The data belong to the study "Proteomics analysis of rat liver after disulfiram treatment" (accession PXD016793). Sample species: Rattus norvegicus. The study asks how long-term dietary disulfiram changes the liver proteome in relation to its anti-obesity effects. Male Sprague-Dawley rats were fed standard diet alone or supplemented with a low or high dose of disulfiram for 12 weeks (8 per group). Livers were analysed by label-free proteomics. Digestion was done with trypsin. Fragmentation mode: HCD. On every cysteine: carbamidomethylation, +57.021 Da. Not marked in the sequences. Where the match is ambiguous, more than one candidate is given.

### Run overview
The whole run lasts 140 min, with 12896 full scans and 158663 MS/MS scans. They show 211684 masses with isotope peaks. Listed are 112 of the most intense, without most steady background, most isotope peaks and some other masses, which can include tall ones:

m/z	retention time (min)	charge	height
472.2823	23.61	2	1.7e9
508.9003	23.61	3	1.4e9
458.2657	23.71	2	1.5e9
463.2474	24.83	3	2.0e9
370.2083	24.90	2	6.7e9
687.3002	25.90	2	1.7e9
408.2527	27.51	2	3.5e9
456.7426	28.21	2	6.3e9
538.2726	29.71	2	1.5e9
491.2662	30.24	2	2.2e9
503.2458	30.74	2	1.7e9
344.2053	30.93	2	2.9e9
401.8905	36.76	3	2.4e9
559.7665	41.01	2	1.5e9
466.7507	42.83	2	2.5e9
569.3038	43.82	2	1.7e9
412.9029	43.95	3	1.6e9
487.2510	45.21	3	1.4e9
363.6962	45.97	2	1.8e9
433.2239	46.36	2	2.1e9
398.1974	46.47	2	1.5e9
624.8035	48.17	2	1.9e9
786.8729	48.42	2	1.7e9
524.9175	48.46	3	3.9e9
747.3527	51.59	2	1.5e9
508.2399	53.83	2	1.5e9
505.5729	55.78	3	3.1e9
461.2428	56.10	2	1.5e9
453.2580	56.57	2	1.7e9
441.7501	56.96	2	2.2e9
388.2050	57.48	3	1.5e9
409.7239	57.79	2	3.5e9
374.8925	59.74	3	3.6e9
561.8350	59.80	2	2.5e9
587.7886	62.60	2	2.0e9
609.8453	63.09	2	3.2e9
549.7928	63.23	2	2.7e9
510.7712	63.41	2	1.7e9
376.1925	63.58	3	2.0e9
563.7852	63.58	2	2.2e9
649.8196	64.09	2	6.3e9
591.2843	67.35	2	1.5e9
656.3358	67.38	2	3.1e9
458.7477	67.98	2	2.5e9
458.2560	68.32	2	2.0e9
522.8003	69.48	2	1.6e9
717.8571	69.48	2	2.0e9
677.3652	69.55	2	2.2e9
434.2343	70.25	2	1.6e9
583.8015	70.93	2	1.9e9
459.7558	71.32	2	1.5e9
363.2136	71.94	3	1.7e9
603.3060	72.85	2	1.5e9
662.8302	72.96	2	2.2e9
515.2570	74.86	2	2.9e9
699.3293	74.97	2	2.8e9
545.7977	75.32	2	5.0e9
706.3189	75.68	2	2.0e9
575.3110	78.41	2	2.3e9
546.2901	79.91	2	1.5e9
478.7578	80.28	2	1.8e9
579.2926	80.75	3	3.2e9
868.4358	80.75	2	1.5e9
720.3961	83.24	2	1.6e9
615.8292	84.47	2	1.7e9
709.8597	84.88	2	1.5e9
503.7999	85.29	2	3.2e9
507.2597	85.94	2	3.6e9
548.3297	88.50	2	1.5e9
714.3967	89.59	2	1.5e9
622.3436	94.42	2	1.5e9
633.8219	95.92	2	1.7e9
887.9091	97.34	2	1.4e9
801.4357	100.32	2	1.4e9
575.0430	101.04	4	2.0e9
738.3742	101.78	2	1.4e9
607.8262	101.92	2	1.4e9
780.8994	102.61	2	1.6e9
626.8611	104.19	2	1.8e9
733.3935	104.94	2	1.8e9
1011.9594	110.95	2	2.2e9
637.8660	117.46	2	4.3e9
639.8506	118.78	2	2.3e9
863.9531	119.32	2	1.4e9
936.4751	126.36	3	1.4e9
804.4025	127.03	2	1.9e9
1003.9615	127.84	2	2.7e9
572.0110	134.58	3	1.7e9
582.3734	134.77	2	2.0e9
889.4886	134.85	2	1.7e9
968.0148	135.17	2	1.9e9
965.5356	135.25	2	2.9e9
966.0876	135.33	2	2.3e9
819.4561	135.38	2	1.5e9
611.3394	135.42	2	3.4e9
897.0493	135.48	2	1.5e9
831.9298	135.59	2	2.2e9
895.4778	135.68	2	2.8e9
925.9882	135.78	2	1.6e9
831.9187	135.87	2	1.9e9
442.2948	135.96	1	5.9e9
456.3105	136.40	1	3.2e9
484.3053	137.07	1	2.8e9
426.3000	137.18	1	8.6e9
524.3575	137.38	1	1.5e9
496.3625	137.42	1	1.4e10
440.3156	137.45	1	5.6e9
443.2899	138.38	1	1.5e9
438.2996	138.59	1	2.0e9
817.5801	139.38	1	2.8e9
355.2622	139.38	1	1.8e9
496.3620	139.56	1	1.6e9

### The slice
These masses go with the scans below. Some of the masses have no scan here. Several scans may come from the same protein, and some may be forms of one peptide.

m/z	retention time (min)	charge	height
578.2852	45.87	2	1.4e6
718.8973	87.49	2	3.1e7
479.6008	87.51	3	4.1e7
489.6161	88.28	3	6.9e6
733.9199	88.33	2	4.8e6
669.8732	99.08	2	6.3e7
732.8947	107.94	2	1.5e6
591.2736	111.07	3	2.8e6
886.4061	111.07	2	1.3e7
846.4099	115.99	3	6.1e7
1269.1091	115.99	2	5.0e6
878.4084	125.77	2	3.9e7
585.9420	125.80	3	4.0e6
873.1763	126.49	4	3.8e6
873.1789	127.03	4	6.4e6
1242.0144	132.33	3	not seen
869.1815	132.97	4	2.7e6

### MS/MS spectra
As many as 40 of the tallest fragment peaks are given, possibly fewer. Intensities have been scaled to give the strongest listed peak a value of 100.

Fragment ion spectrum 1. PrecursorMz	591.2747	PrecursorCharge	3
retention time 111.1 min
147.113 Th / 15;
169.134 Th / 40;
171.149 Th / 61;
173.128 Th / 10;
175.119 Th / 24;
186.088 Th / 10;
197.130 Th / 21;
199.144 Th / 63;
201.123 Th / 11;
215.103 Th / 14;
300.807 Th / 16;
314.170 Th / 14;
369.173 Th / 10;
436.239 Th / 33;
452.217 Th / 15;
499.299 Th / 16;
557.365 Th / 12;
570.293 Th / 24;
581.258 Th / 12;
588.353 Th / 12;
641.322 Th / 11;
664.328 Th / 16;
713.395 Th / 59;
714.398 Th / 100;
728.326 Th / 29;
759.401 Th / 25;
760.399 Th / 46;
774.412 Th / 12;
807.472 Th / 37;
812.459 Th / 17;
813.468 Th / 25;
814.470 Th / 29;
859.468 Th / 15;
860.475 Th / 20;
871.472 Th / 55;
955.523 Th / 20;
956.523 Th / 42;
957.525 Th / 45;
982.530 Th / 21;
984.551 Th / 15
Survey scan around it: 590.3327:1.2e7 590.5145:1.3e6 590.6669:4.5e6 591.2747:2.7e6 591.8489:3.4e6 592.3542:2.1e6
Rank 1: AQSEEDLSALFEASM(ox)K - probable, 90%
Protein: Hydroxyacid-oxoacid transhydrogenase, mitochondrial (Adhfe1, Q4QQW3)
Ions assigned: y(1) = 147.113, y(4) = 452.217, y(5) = 581.258, y(6)-CH4SO = 664.328, y(6) = 728.326

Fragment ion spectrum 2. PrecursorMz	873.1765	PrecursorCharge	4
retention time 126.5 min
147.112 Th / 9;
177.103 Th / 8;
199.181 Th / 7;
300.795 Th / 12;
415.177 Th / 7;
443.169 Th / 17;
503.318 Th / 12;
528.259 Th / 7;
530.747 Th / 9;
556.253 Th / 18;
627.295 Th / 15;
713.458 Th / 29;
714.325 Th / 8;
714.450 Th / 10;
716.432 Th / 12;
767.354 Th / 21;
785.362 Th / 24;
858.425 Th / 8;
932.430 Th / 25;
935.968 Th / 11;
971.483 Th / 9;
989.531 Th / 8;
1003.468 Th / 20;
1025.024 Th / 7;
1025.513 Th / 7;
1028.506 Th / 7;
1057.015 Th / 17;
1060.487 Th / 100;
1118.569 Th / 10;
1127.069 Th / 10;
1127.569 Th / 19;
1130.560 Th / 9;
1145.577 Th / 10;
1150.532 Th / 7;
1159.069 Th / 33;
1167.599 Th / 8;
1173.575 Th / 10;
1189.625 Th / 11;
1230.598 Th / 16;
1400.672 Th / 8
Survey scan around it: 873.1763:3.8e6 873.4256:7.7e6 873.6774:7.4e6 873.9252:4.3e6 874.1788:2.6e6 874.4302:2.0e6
Rank 1: SSMHLASAFAGIGFGNAGVHLCHGM(ox)SYPISGLVK - secure, 99%
Protein: Hydroxyacid-oxoacid transhydrogenase, mitochondrial (Adhfe1, Q4QQW3)
Ions assigned: y(1) = 147.112, a(4) = 415.177, b(4) = 443.169, y(5) = 503.318, a(5) = 528.259, b(11)^2 = 530.747, b(5) = 556.253, b(6) = 627.295, y(7) = 713.458, b(7) = 714.325, b(8)-H2O = 767.354, b(8) = 785.362, b(9) = 932.430, y(17)^2 = 935.968, y(18)^2 = 971.483, b(10) = 1003.468, y(20)-CH4SO^2 = 1025.024, y(19)^2 = 1028.506, y(20)^2 = 1057.015, b(11) = 1060.487, y(22)-CH4SO^2 = 1127.069, y(22)-CH4SO^2 isotope = 1127.569, y(21)^2 = 1130.560, a(12) = 1145.577, y(22)^2 = 1159.069, y(11) = 1167.599, b(12) = 1173.575, b(13) = 1230.598

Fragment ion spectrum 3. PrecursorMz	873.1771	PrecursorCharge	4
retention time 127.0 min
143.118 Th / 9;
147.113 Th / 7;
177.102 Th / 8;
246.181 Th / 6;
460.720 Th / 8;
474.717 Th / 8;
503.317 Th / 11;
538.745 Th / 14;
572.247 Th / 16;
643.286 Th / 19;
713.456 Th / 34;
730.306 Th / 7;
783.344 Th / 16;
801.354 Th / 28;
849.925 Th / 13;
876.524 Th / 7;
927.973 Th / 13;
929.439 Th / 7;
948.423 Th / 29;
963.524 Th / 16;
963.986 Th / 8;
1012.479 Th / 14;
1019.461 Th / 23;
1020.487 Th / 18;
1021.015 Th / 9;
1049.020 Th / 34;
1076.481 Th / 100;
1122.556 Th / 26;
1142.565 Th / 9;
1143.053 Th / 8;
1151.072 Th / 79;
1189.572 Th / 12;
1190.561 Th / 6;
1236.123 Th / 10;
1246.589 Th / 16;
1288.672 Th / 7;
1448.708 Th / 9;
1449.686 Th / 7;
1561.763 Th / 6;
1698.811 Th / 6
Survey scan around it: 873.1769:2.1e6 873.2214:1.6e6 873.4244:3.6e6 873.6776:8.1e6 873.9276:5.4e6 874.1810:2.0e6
Same precursor as scan 2. A modification may sit on another residue here, which would move the fragments between the two sites. The peaks in common include that scan's y(1), y(5) and y(7).
Rank 1: SSM(ox)HLASAFAGIGFGNAGVHLCHGMSYPISGLVK - secure, 99%
Protein: Hydroxyacid-oxoacid transhydrogenase, mitochondrial (Adhfe1, Q4QQW3)
Ions assigned: y(1) = 147.113, y(2) = 246.181, b(9)^2 = 474.717, y(5) = 503.317, b(11)^2 = 538.745, b(5) = 572.247, b(6) = 643.286, y(7) = 713.456, b(8)-H2O = 783.344, b(8) = 801.354, y(15)^2 = 849.925, y(8) = 876.524, y(17)^2 = 927.973, b(9) = 948.423, b(11)-CH4SO = 1012.479, b(10) = 1019.461, y(20)^2 = 1049.020, b(11) = 1076.481, y(21)^2 = 1122.556, y(22)-NH3^2 = 1142.565, y(22)^2 = 1151.072, b(12) = 1189.572, y(24)^2 = 1236.123, b(13) = 1246.589, y(12) = 1288.672, y(13) = 1448.708

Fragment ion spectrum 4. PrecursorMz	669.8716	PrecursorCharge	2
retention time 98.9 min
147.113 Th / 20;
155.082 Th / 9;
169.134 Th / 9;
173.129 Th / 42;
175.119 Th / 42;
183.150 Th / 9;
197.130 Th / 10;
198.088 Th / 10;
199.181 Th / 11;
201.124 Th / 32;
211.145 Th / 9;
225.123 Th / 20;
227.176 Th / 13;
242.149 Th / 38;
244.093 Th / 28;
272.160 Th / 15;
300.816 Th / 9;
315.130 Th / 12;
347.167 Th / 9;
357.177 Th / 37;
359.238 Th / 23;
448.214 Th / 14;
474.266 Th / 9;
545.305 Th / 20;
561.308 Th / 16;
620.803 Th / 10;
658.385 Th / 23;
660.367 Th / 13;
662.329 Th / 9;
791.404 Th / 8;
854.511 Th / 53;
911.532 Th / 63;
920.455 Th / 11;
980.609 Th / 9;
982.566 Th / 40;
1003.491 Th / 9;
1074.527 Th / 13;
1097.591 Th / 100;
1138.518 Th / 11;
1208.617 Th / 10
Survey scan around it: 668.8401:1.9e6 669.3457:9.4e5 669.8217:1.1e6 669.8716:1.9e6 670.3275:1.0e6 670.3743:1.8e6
Rank 1: IQDAGPVLADALR - secure, 99%
Protein: Hydroxyacid-oxoacid transhydrogenase, mitochondrial (Adhfe1, Q4QQW3)
Ions assigned: internal-GP = 155.082, internal-PV-CO = 169.134, y(1) = 175.119, internal-PV = 197.130, b(2)-NH3 = 225.123, b(2) = 242.149, internal-QD = 244.093, internal-QDA = 315.130, b(3) = 357.177, y(3) = 359.238, y(4) = 474.266, y(5) = 545.305, y(6) = 658.385, y(8) = 854.511, y(9) = 911.532, y(10) = 982.566, y(11) = 1097.591, y(12)-NH3 = 1208.617

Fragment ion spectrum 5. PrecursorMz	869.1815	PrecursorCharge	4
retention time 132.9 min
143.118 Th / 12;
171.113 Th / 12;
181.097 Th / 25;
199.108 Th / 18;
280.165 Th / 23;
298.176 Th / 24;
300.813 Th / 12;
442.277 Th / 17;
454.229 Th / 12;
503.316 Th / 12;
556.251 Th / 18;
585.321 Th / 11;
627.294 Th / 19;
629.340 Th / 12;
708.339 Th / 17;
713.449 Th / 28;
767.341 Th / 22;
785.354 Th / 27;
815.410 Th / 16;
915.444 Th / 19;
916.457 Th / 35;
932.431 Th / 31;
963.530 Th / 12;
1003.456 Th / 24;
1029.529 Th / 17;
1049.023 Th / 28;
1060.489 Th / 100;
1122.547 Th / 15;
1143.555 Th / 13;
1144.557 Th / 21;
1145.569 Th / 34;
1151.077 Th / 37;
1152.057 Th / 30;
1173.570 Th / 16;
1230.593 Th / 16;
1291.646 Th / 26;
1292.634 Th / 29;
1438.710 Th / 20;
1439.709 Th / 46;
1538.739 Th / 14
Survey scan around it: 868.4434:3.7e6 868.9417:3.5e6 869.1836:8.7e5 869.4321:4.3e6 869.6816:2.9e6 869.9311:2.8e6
Relative to scan 2, this peptide measures about 15.98 Da lighter. Shared peaks include scan 2's b(8), b(9), b(10), b(11), b(12), b(13), y(5) and y(7). Moved by the same mass, divided by the ion's charge: that scan's y(20)^2 to 1049.023, y(21)^2 to 1122.547, y(22)^2 to 1151.077.
Rank 1: SSMHLASAFAGIGFGNAGVHLCHGMSYPISGLVK - probable, 90%
Protein: Hydroxyacid-oxoacid transhydrogenase, mitochondrial (Adhfe1, Q4QQW3)
Ions assigned: internal-GI-CO = 143.118, internal-GI = 171.113, internal-PIS-H2O = 280.165, internal-PIS = 298.176, y(5) = 503.316, b(5) = 556.251, b(6) = 627.294, y(7) = 713.449, b(8)-H2O = 767.341, b(8) = 785.354, b(9) = 932.431, b(10) = 1003.456, y(20)^2 = 1049.023, b(11) = 1060.489, y(21)^2 = 1122.547, a(12) = 1145.569, y(22)^2 = 1151.077, b(12) = 1173.570, b(13) = 1230.593

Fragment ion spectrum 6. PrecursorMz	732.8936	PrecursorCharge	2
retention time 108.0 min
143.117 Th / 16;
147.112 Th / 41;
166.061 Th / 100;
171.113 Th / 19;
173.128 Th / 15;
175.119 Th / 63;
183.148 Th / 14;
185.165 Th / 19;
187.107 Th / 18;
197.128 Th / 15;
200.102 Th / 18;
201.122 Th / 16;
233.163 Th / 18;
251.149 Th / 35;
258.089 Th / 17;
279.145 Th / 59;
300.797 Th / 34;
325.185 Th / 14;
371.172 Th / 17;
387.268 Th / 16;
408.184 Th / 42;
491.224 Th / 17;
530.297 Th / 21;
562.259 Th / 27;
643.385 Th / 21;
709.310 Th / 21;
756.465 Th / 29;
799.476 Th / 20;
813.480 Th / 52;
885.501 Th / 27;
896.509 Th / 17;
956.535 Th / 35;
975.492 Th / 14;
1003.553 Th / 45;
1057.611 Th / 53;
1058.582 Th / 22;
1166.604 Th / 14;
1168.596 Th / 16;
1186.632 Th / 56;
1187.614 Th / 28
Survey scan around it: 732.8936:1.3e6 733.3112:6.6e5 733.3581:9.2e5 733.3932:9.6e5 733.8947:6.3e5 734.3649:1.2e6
Rank 1: (fo)-HLETAEILGANIR - probable, 85%
Protein: Hydroxyacid-oxoacid transhydrogenase, mitochondrial (Adhfe1, Q4QQW3)
Ions assigned: internal-LG-CO = 143.117, b(1) = 166.061, internal-LG = 171.113, y(1) = 175.119, a(2) = 251.149, b(2) = 279.145, b(3) = 408.184, b(4)-H2O = 491.224, y(5) = 530.297, b(5)-H2O = 562.259, y(6) = 643.385, b(6) = 709.310, y(7) = 756.465, y(8) = 885.501, y(9) = 956.535, y(10) = 1057.611, y(11) = 1186.632

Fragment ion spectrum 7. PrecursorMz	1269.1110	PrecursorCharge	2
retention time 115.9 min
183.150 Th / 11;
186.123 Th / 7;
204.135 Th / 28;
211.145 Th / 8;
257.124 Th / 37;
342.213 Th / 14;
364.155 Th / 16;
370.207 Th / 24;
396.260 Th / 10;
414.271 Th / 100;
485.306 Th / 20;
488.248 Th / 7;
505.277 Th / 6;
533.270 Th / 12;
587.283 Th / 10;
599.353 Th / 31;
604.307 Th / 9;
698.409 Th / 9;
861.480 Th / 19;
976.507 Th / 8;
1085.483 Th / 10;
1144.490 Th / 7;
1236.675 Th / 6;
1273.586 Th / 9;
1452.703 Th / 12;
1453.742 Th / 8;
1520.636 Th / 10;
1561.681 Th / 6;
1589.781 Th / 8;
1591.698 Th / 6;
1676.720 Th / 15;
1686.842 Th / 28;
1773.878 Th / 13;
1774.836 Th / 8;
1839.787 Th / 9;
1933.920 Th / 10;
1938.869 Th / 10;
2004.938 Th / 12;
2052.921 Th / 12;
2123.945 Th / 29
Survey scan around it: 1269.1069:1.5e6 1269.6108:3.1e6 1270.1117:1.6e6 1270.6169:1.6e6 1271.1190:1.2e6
Rank 1: AANLYACSPHSEFLDYVNAPIGK - secure, 99%
Protein: Hydroxyacid-oxoacid transhydrogenase, mitochondrial (Adhfe1, Q4QQW3)
Ions assigned: internal-PI-CO = 183.150, y(2)-H2O = 186.123, y(2) = 204.135, internal-PI = 211.145, b(3) = 257.124, a(4) = 342.213, b(4) = 370.207, y(4)-H2O = 396.260, y(4) = 414.271, y(5) = 485.306, a(5) = 505.277, b(5) = 533.270, b(6)-NH3 = 587.283, y(6) = 599.353, b(6) = 604.307, y(7) = 698.409, y(8) = 861.480, y(9) = 976.507, b(10) = 1085.483, y(11) = 1236.675, b(14) = 1561.681, y(14) = 1589.781, b(15) = 1676.720, y(15) = 1686.842, y(16) = 1773.878, b(16) = 1839.787, y(17) = 1933.920, b(17) = 1938.869, y(18) = 2004.938, b(18) = 2052.921, b(19) = 2123.945

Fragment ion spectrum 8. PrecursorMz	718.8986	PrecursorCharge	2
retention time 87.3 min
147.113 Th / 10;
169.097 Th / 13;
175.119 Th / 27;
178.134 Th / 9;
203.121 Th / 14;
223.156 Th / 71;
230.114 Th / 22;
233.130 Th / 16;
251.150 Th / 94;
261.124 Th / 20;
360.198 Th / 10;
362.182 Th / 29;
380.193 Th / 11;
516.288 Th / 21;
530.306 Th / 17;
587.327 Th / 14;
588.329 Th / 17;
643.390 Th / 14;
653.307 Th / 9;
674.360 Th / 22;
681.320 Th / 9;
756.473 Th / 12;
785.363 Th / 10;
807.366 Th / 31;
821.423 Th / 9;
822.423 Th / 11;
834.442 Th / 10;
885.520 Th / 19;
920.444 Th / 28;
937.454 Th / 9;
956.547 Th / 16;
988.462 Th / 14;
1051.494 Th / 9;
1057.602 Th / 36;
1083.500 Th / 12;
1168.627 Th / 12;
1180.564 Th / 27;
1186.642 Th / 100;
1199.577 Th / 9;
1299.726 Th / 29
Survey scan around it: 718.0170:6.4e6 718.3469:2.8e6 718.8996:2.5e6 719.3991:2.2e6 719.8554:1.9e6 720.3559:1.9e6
Against scan 6, the neutral mass is about 27.99 Da lighter. Shared peaks include that scan's y(1), y(5), y(6), y(7), y(8), y(9), y(10) and y(11). Shifted by that mass: scan 6's b(2) to 251.150, b(3) to 380.193, b(6) to 681.320.
Rank 1: HLETAEILGANIR - secure, 99%
Protein: Hydroxyacid-oxoacid transhydrogenase, mitochondrial (Adhfe1, Q4QQW3)
Ions assigned: y(1) = 175.119, a(2) = 223.156, b(2) = 251.150, b(3)-H2O = 362.182, b(3) = 380.193, y(5) = 530.306, y(6) = 643.390, b(6) = 681.320, y(7) = 756.473, y(8) = 885.520, y(9) = 956.547, y(10) = 1057.602, y(11)-H2O = 1168.627, y(11) = 1186.642, y(12) = 1299.726
Further peaks fit a co-eluting peptide: LTGFHETSNINDFSAGVANR (3+), giving y(3) = 360.198, y(5) = 516.288, y(6) = 587.327, y(7) = 674.360, y(8) = 821.423

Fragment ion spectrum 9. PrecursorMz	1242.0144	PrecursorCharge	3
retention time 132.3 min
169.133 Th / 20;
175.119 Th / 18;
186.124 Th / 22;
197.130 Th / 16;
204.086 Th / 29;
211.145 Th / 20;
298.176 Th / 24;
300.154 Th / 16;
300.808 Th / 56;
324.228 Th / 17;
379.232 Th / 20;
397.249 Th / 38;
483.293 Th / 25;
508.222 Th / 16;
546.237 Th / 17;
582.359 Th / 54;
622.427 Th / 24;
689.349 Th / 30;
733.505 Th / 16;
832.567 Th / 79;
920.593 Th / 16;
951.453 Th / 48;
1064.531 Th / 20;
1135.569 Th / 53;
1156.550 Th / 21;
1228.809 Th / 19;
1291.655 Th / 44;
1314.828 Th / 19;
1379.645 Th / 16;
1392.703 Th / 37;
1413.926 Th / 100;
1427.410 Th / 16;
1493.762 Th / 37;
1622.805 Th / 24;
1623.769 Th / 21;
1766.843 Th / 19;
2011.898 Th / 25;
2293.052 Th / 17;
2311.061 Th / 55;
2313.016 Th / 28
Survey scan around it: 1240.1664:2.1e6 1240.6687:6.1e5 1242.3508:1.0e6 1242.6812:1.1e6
Rank 1: GKPVTVPLKPLIAVPTTSGTGSETTGVAIFDYEHLK - probable, 90%
Protein: Hydroxyacid-oxoacid transhydrogenase, mitochondrial (Adhfe1, Q4QQW3)
Ions assigned: b(2) = 186.124, internal-PL = 211.145, internal-PVT = 298.176, internal-PTT = 300.154, internal-PLI = 324.228, y(3) = 397.249, b(5) = 483.293, b(6) = 582.359, y(5) = 689.349, b(9) = 920.593, y(7) = 951.453, y(8) = 1064.531, y(9) = 1135.569, y(11) = 1291.655, b(13) = 1314.828, y(12) = 1392.703, b(14) = 1413.926, y(13) = 1493.762, y(14) = 1622.805, y(16) = 1766.843, y(22)-H2O = 2293.052, y(22) = 2311.061

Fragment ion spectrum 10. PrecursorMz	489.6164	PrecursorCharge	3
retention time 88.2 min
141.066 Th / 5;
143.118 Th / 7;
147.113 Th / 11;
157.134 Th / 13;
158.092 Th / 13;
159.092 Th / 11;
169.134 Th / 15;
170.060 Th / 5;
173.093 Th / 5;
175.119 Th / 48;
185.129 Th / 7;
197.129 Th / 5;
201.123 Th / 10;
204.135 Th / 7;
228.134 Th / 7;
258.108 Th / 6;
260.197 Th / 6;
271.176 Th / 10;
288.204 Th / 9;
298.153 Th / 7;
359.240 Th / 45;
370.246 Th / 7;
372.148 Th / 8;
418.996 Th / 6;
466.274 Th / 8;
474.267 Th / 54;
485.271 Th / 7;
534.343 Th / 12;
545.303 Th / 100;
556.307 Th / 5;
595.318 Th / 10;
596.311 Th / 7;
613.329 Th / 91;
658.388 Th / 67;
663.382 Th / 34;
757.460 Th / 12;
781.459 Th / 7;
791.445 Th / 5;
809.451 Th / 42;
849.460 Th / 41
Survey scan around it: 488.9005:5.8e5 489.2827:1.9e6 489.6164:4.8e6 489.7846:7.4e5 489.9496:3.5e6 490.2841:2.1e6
Relative to scan 4, the neutral mass is about 128.10 Da heavier. Shared peaks include scan 4's y(1), y(3), y(4), y(5) and y(6). Moved by the same mass: scan 4's b(2) to 370.246 (b(3) here), b(3) to 485.271 (b(4) here).
Rank 1: KIQDAGPVLADALR - secure, 99%
Protein: Hydroxyacid-oxoacid transhydrogenase, mitochondrial (Adhfe1, Q4QQW3)
Ions assigned: internal-LA-CO = 157.134, y(1)-NH3 = 158.092, internal-PV-CO = 169.134, y(1) = 175.119, internal-LA = 185.129, internal-PV = 197.129, internal-ADA = 258.108, y(2)-NH3 = 271.176, y(2) = 288.204, y(3) = 359.240, b(3) = 370.246, internal-QDAG = 372.148, y(4) = 474.267, b(4) = 485.271, y(5) = 545.303, b(5) = 556.307, b(6)-H2O = 595.318, b(6) = 613.329, y(6) = 658.388, y(7) = 757.460, a(8) = 781.459, b(8)-H2O = 791.445, b(8) = 809.451

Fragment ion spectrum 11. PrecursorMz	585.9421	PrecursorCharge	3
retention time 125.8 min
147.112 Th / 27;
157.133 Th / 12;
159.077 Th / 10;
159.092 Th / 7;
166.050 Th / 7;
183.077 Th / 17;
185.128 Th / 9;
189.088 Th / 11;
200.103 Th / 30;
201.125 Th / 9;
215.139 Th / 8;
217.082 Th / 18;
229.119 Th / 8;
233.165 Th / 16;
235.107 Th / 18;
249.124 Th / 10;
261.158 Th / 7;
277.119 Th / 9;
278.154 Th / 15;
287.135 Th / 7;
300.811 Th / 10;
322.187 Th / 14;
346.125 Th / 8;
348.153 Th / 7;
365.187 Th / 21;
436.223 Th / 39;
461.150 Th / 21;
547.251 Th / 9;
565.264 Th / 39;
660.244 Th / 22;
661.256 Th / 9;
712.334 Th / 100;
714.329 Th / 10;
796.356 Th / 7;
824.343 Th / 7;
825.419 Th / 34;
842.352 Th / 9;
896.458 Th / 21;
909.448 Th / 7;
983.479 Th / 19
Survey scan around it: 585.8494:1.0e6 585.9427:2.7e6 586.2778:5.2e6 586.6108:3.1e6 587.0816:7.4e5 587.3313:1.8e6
Compared with scan 1, the neutral mass is about 16.00 Da lighter. Shared peaks include scan 1's y(1). Shifted by that mass: that scan's y(4) to 436.223, y(5) to 565.264, y(6) to 712.334.
Rank 1: AQSEEDLSALFEASMK - secure, 99%
Protein: Hydroxyacid-oxoacid transhydrogenase, mitochondrial (Adhfe1, Q4QQW3)
Ions assigned: y(1) = 147.112, internal-AL-CO = 157.133, internal-SA = 159.077, b(2)-NH3 = 183.077, internal-AL = 185.128, internal-SE-CO = 189.088, b(2) = 200.103, internal-LS = 201.125, internal-SE = 217.082, internal-DL = 229.119, internal-LF-CO = 233.165, internal-FE-CO = 249.124, internal-LF = 261.158, internal-FE = 277.119, y(2) = 278.154, b(3) = 287.135, internal-SEE = 346.125, y(3)-NH3 = 348.153, y(3) = 365.187, y(4) = 436.223, internal-SEED = 461.150, y(5)-H2O = 547.251, y(5) = 565.264, b(6) = 660.244, y(6) = 712.334, y(7) = 825.419, b(8)-H2O = 842.352, y(8) = 896.458, y(9) = 983.479

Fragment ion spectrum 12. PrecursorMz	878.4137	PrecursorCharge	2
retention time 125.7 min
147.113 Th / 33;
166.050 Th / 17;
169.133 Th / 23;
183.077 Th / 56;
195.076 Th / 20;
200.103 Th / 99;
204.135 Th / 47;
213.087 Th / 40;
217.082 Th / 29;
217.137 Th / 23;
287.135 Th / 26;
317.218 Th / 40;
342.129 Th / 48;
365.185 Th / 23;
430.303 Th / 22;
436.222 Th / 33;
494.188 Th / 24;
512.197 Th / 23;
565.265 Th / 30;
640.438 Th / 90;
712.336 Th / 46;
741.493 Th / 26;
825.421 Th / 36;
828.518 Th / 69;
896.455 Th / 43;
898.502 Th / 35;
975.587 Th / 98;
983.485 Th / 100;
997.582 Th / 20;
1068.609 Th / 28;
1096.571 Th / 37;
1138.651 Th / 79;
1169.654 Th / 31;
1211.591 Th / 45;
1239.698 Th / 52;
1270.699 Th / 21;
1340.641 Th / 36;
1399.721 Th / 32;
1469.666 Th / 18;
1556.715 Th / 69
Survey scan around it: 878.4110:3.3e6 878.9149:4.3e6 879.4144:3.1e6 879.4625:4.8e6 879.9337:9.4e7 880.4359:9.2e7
The same neutral mass as scan 11, in a different charge state and at about the same time. The peaks in common include scan 11's y(1), y(3), y(4), y(5), y(6), y(7), y(8) and y(9).
Rank 1: AQSEEDLSALFEASMK - secure, 99%
Protein: Hydroxyacid-oxoacid transhydrogenase, mitochondrial (Adhfe1, Q4QQW3)
Ions assigned: y(1) = 147.113, b(2)-NH3 = 183.077, b(2) = 200.103, internal-SE = 217.082, b(3) = 287.135, y(3) = 365.185, y(4) = 436.222, y(5) = 565.265, y(6) = 712.336, y(7) = 825.421, y(8) = 896.455, y(9) = 983.485, y(10) = 1096.571, y(11) = 1211.591, y(12) = 1340.641, y(14) = 1556.715

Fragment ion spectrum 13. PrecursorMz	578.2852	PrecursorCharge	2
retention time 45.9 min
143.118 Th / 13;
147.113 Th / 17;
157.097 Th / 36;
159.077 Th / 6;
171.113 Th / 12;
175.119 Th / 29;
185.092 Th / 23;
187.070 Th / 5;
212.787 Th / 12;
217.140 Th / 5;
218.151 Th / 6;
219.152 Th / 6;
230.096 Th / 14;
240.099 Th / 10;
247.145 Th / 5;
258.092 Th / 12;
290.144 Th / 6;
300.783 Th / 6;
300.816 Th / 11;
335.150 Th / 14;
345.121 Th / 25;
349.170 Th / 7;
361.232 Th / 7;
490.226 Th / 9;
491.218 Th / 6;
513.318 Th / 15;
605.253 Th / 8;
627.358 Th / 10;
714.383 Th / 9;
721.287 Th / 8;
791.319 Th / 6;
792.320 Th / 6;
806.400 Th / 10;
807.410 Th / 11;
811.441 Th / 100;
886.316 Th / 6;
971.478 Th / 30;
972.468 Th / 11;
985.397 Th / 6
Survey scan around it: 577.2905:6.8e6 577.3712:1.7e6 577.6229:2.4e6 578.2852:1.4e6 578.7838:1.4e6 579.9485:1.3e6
Rank 1: SPCPSNPIQR - secure, 99%
Protein: Hydroxyacid-oxoacid transhydrogenase, mitochondrial (Adhfe1, Q4QQW3)
Ions assigned: a(2) = 157.097, y(1) = 175.119, b(2) = 185.092, internal-PC-CO = 230.096, internal-PC = 258.092, b(3) = 345.121, y(4) = 513.318, y(5) = 627.358, y(6) = 714.383, y(7) = 811.441, y(8) = 971.478

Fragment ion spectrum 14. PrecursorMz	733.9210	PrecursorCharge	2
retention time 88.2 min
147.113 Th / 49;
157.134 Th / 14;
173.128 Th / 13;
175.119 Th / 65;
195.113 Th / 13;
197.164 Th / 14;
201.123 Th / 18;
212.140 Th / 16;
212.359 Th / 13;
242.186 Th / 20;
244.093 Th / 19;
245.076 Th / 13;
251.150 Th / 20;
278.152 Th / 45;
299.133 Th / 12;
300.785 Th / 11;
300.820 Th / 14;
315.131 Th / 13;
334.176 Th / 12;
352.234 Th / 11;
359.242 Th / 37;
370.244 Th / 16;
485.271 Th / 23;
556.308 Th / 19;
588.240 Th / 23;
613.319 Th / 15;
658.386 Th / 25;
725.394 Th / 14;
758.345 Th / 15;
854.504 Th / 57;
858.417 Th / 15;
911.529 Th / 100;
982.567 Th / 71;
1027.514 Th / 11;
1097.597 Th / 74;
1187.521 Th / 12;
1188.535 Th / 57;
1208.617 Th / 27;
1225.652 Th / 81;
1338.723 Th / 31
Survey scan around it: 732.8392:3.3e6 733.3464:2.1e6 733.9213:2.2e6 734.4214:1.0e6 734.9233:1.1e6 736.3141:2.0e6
Same neutral mass as scan 10, at another charge and at about the same time. Recurring here: that scan's b(3), b(4), b(5), y(1), y(3) and y(6).
Rank 1: KIQDAGPVLADALR - secure, 99%
Protein: Hydroxyacid-oxoacid transhydrogenase, mitochondrial (Adhfe1, Q4QQW3)
Ions assigned: y(1) = 175.119, b(2) = 242.186, internal-QD = 244.093, internal-QDA = 315.131, b(3)-H2O = 352.234, y(3) = 359.242, b(3) = 370.244, b(4) = 485.271, b(5) = 556.308, y(6) = 658.386, y(8) = 854.504, y(9) = 911.529, y(10) = 982.567, y(11) = 1097.597, y(12)-NH3 = 1208.617, y(12) = 1225.652, y(13) = 1338.723

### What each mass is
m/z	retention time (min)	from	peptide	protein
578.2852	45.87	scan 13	SPCPSNPIQR	Adhfe1
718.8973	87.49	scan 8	HLETAEILGANIR	Adhfe1
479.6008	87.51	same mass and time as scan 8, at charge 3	HLETAEILGANIR	Adhfe1
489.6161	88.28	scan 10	KIQDAGPVLADALR	Adhfe1
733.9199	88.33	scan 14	KIQDAGPVLADALR	Adhfe1
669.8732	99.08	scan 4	IQDAGPVLADALR	Adhfe1
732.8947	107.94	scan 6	(fo)-HLETAEILGANIR	Adhfe1
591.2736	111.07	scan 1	AQSEEDLSALFEASM(ox)K	Adhfe1
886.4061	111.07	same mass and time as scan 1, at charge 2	AQSEEDLSALFEASM(ox)K	Adhfe1
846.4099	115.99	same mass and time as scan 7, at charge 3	AANLYACSPHSEFLDYVNAPIGK	Adhfe1
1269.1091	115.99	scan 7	AANLYACSPHSEFLDYVNAPIGK	Adhfe1
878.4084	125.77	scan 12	AQSEEDLSALFEASMK	Adhfe1
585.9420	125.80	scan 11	AQSEEDLSALFEASMK	Adhfe1
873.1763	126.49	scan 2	SSMHLASAFAGIGFGNAGVHLCHGM(ox)SYPISGLVK	Adhfe1
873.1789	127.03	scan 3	SSM(ox)HLASAFAGIGFGNAGVHLCHGMSYPISGLVK	Adhfe1
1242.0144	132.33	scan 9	GKPVTVPLKPLIAVPTTSGTGSETTGVAIFDYEHLK	Adhfe1
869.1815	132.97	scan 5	SSMHLASAFAGIGFGNAGVHLCHGMSYPISGLVK	Adhfe1

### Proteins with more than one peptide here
- Scans 1, 2, 3, 4, 5, 6, 7, 8, 9, 10, 11, 12, 13 and 14: 8 peptides of Hydroxyacid-oxoacid transhydrogenase, mitochondrial (Adhfe1, Q4QQW3). These scans cover residues 148-206, 260-269, 308-341, 380-392, 395-408 and 450-465 of its 467 residues.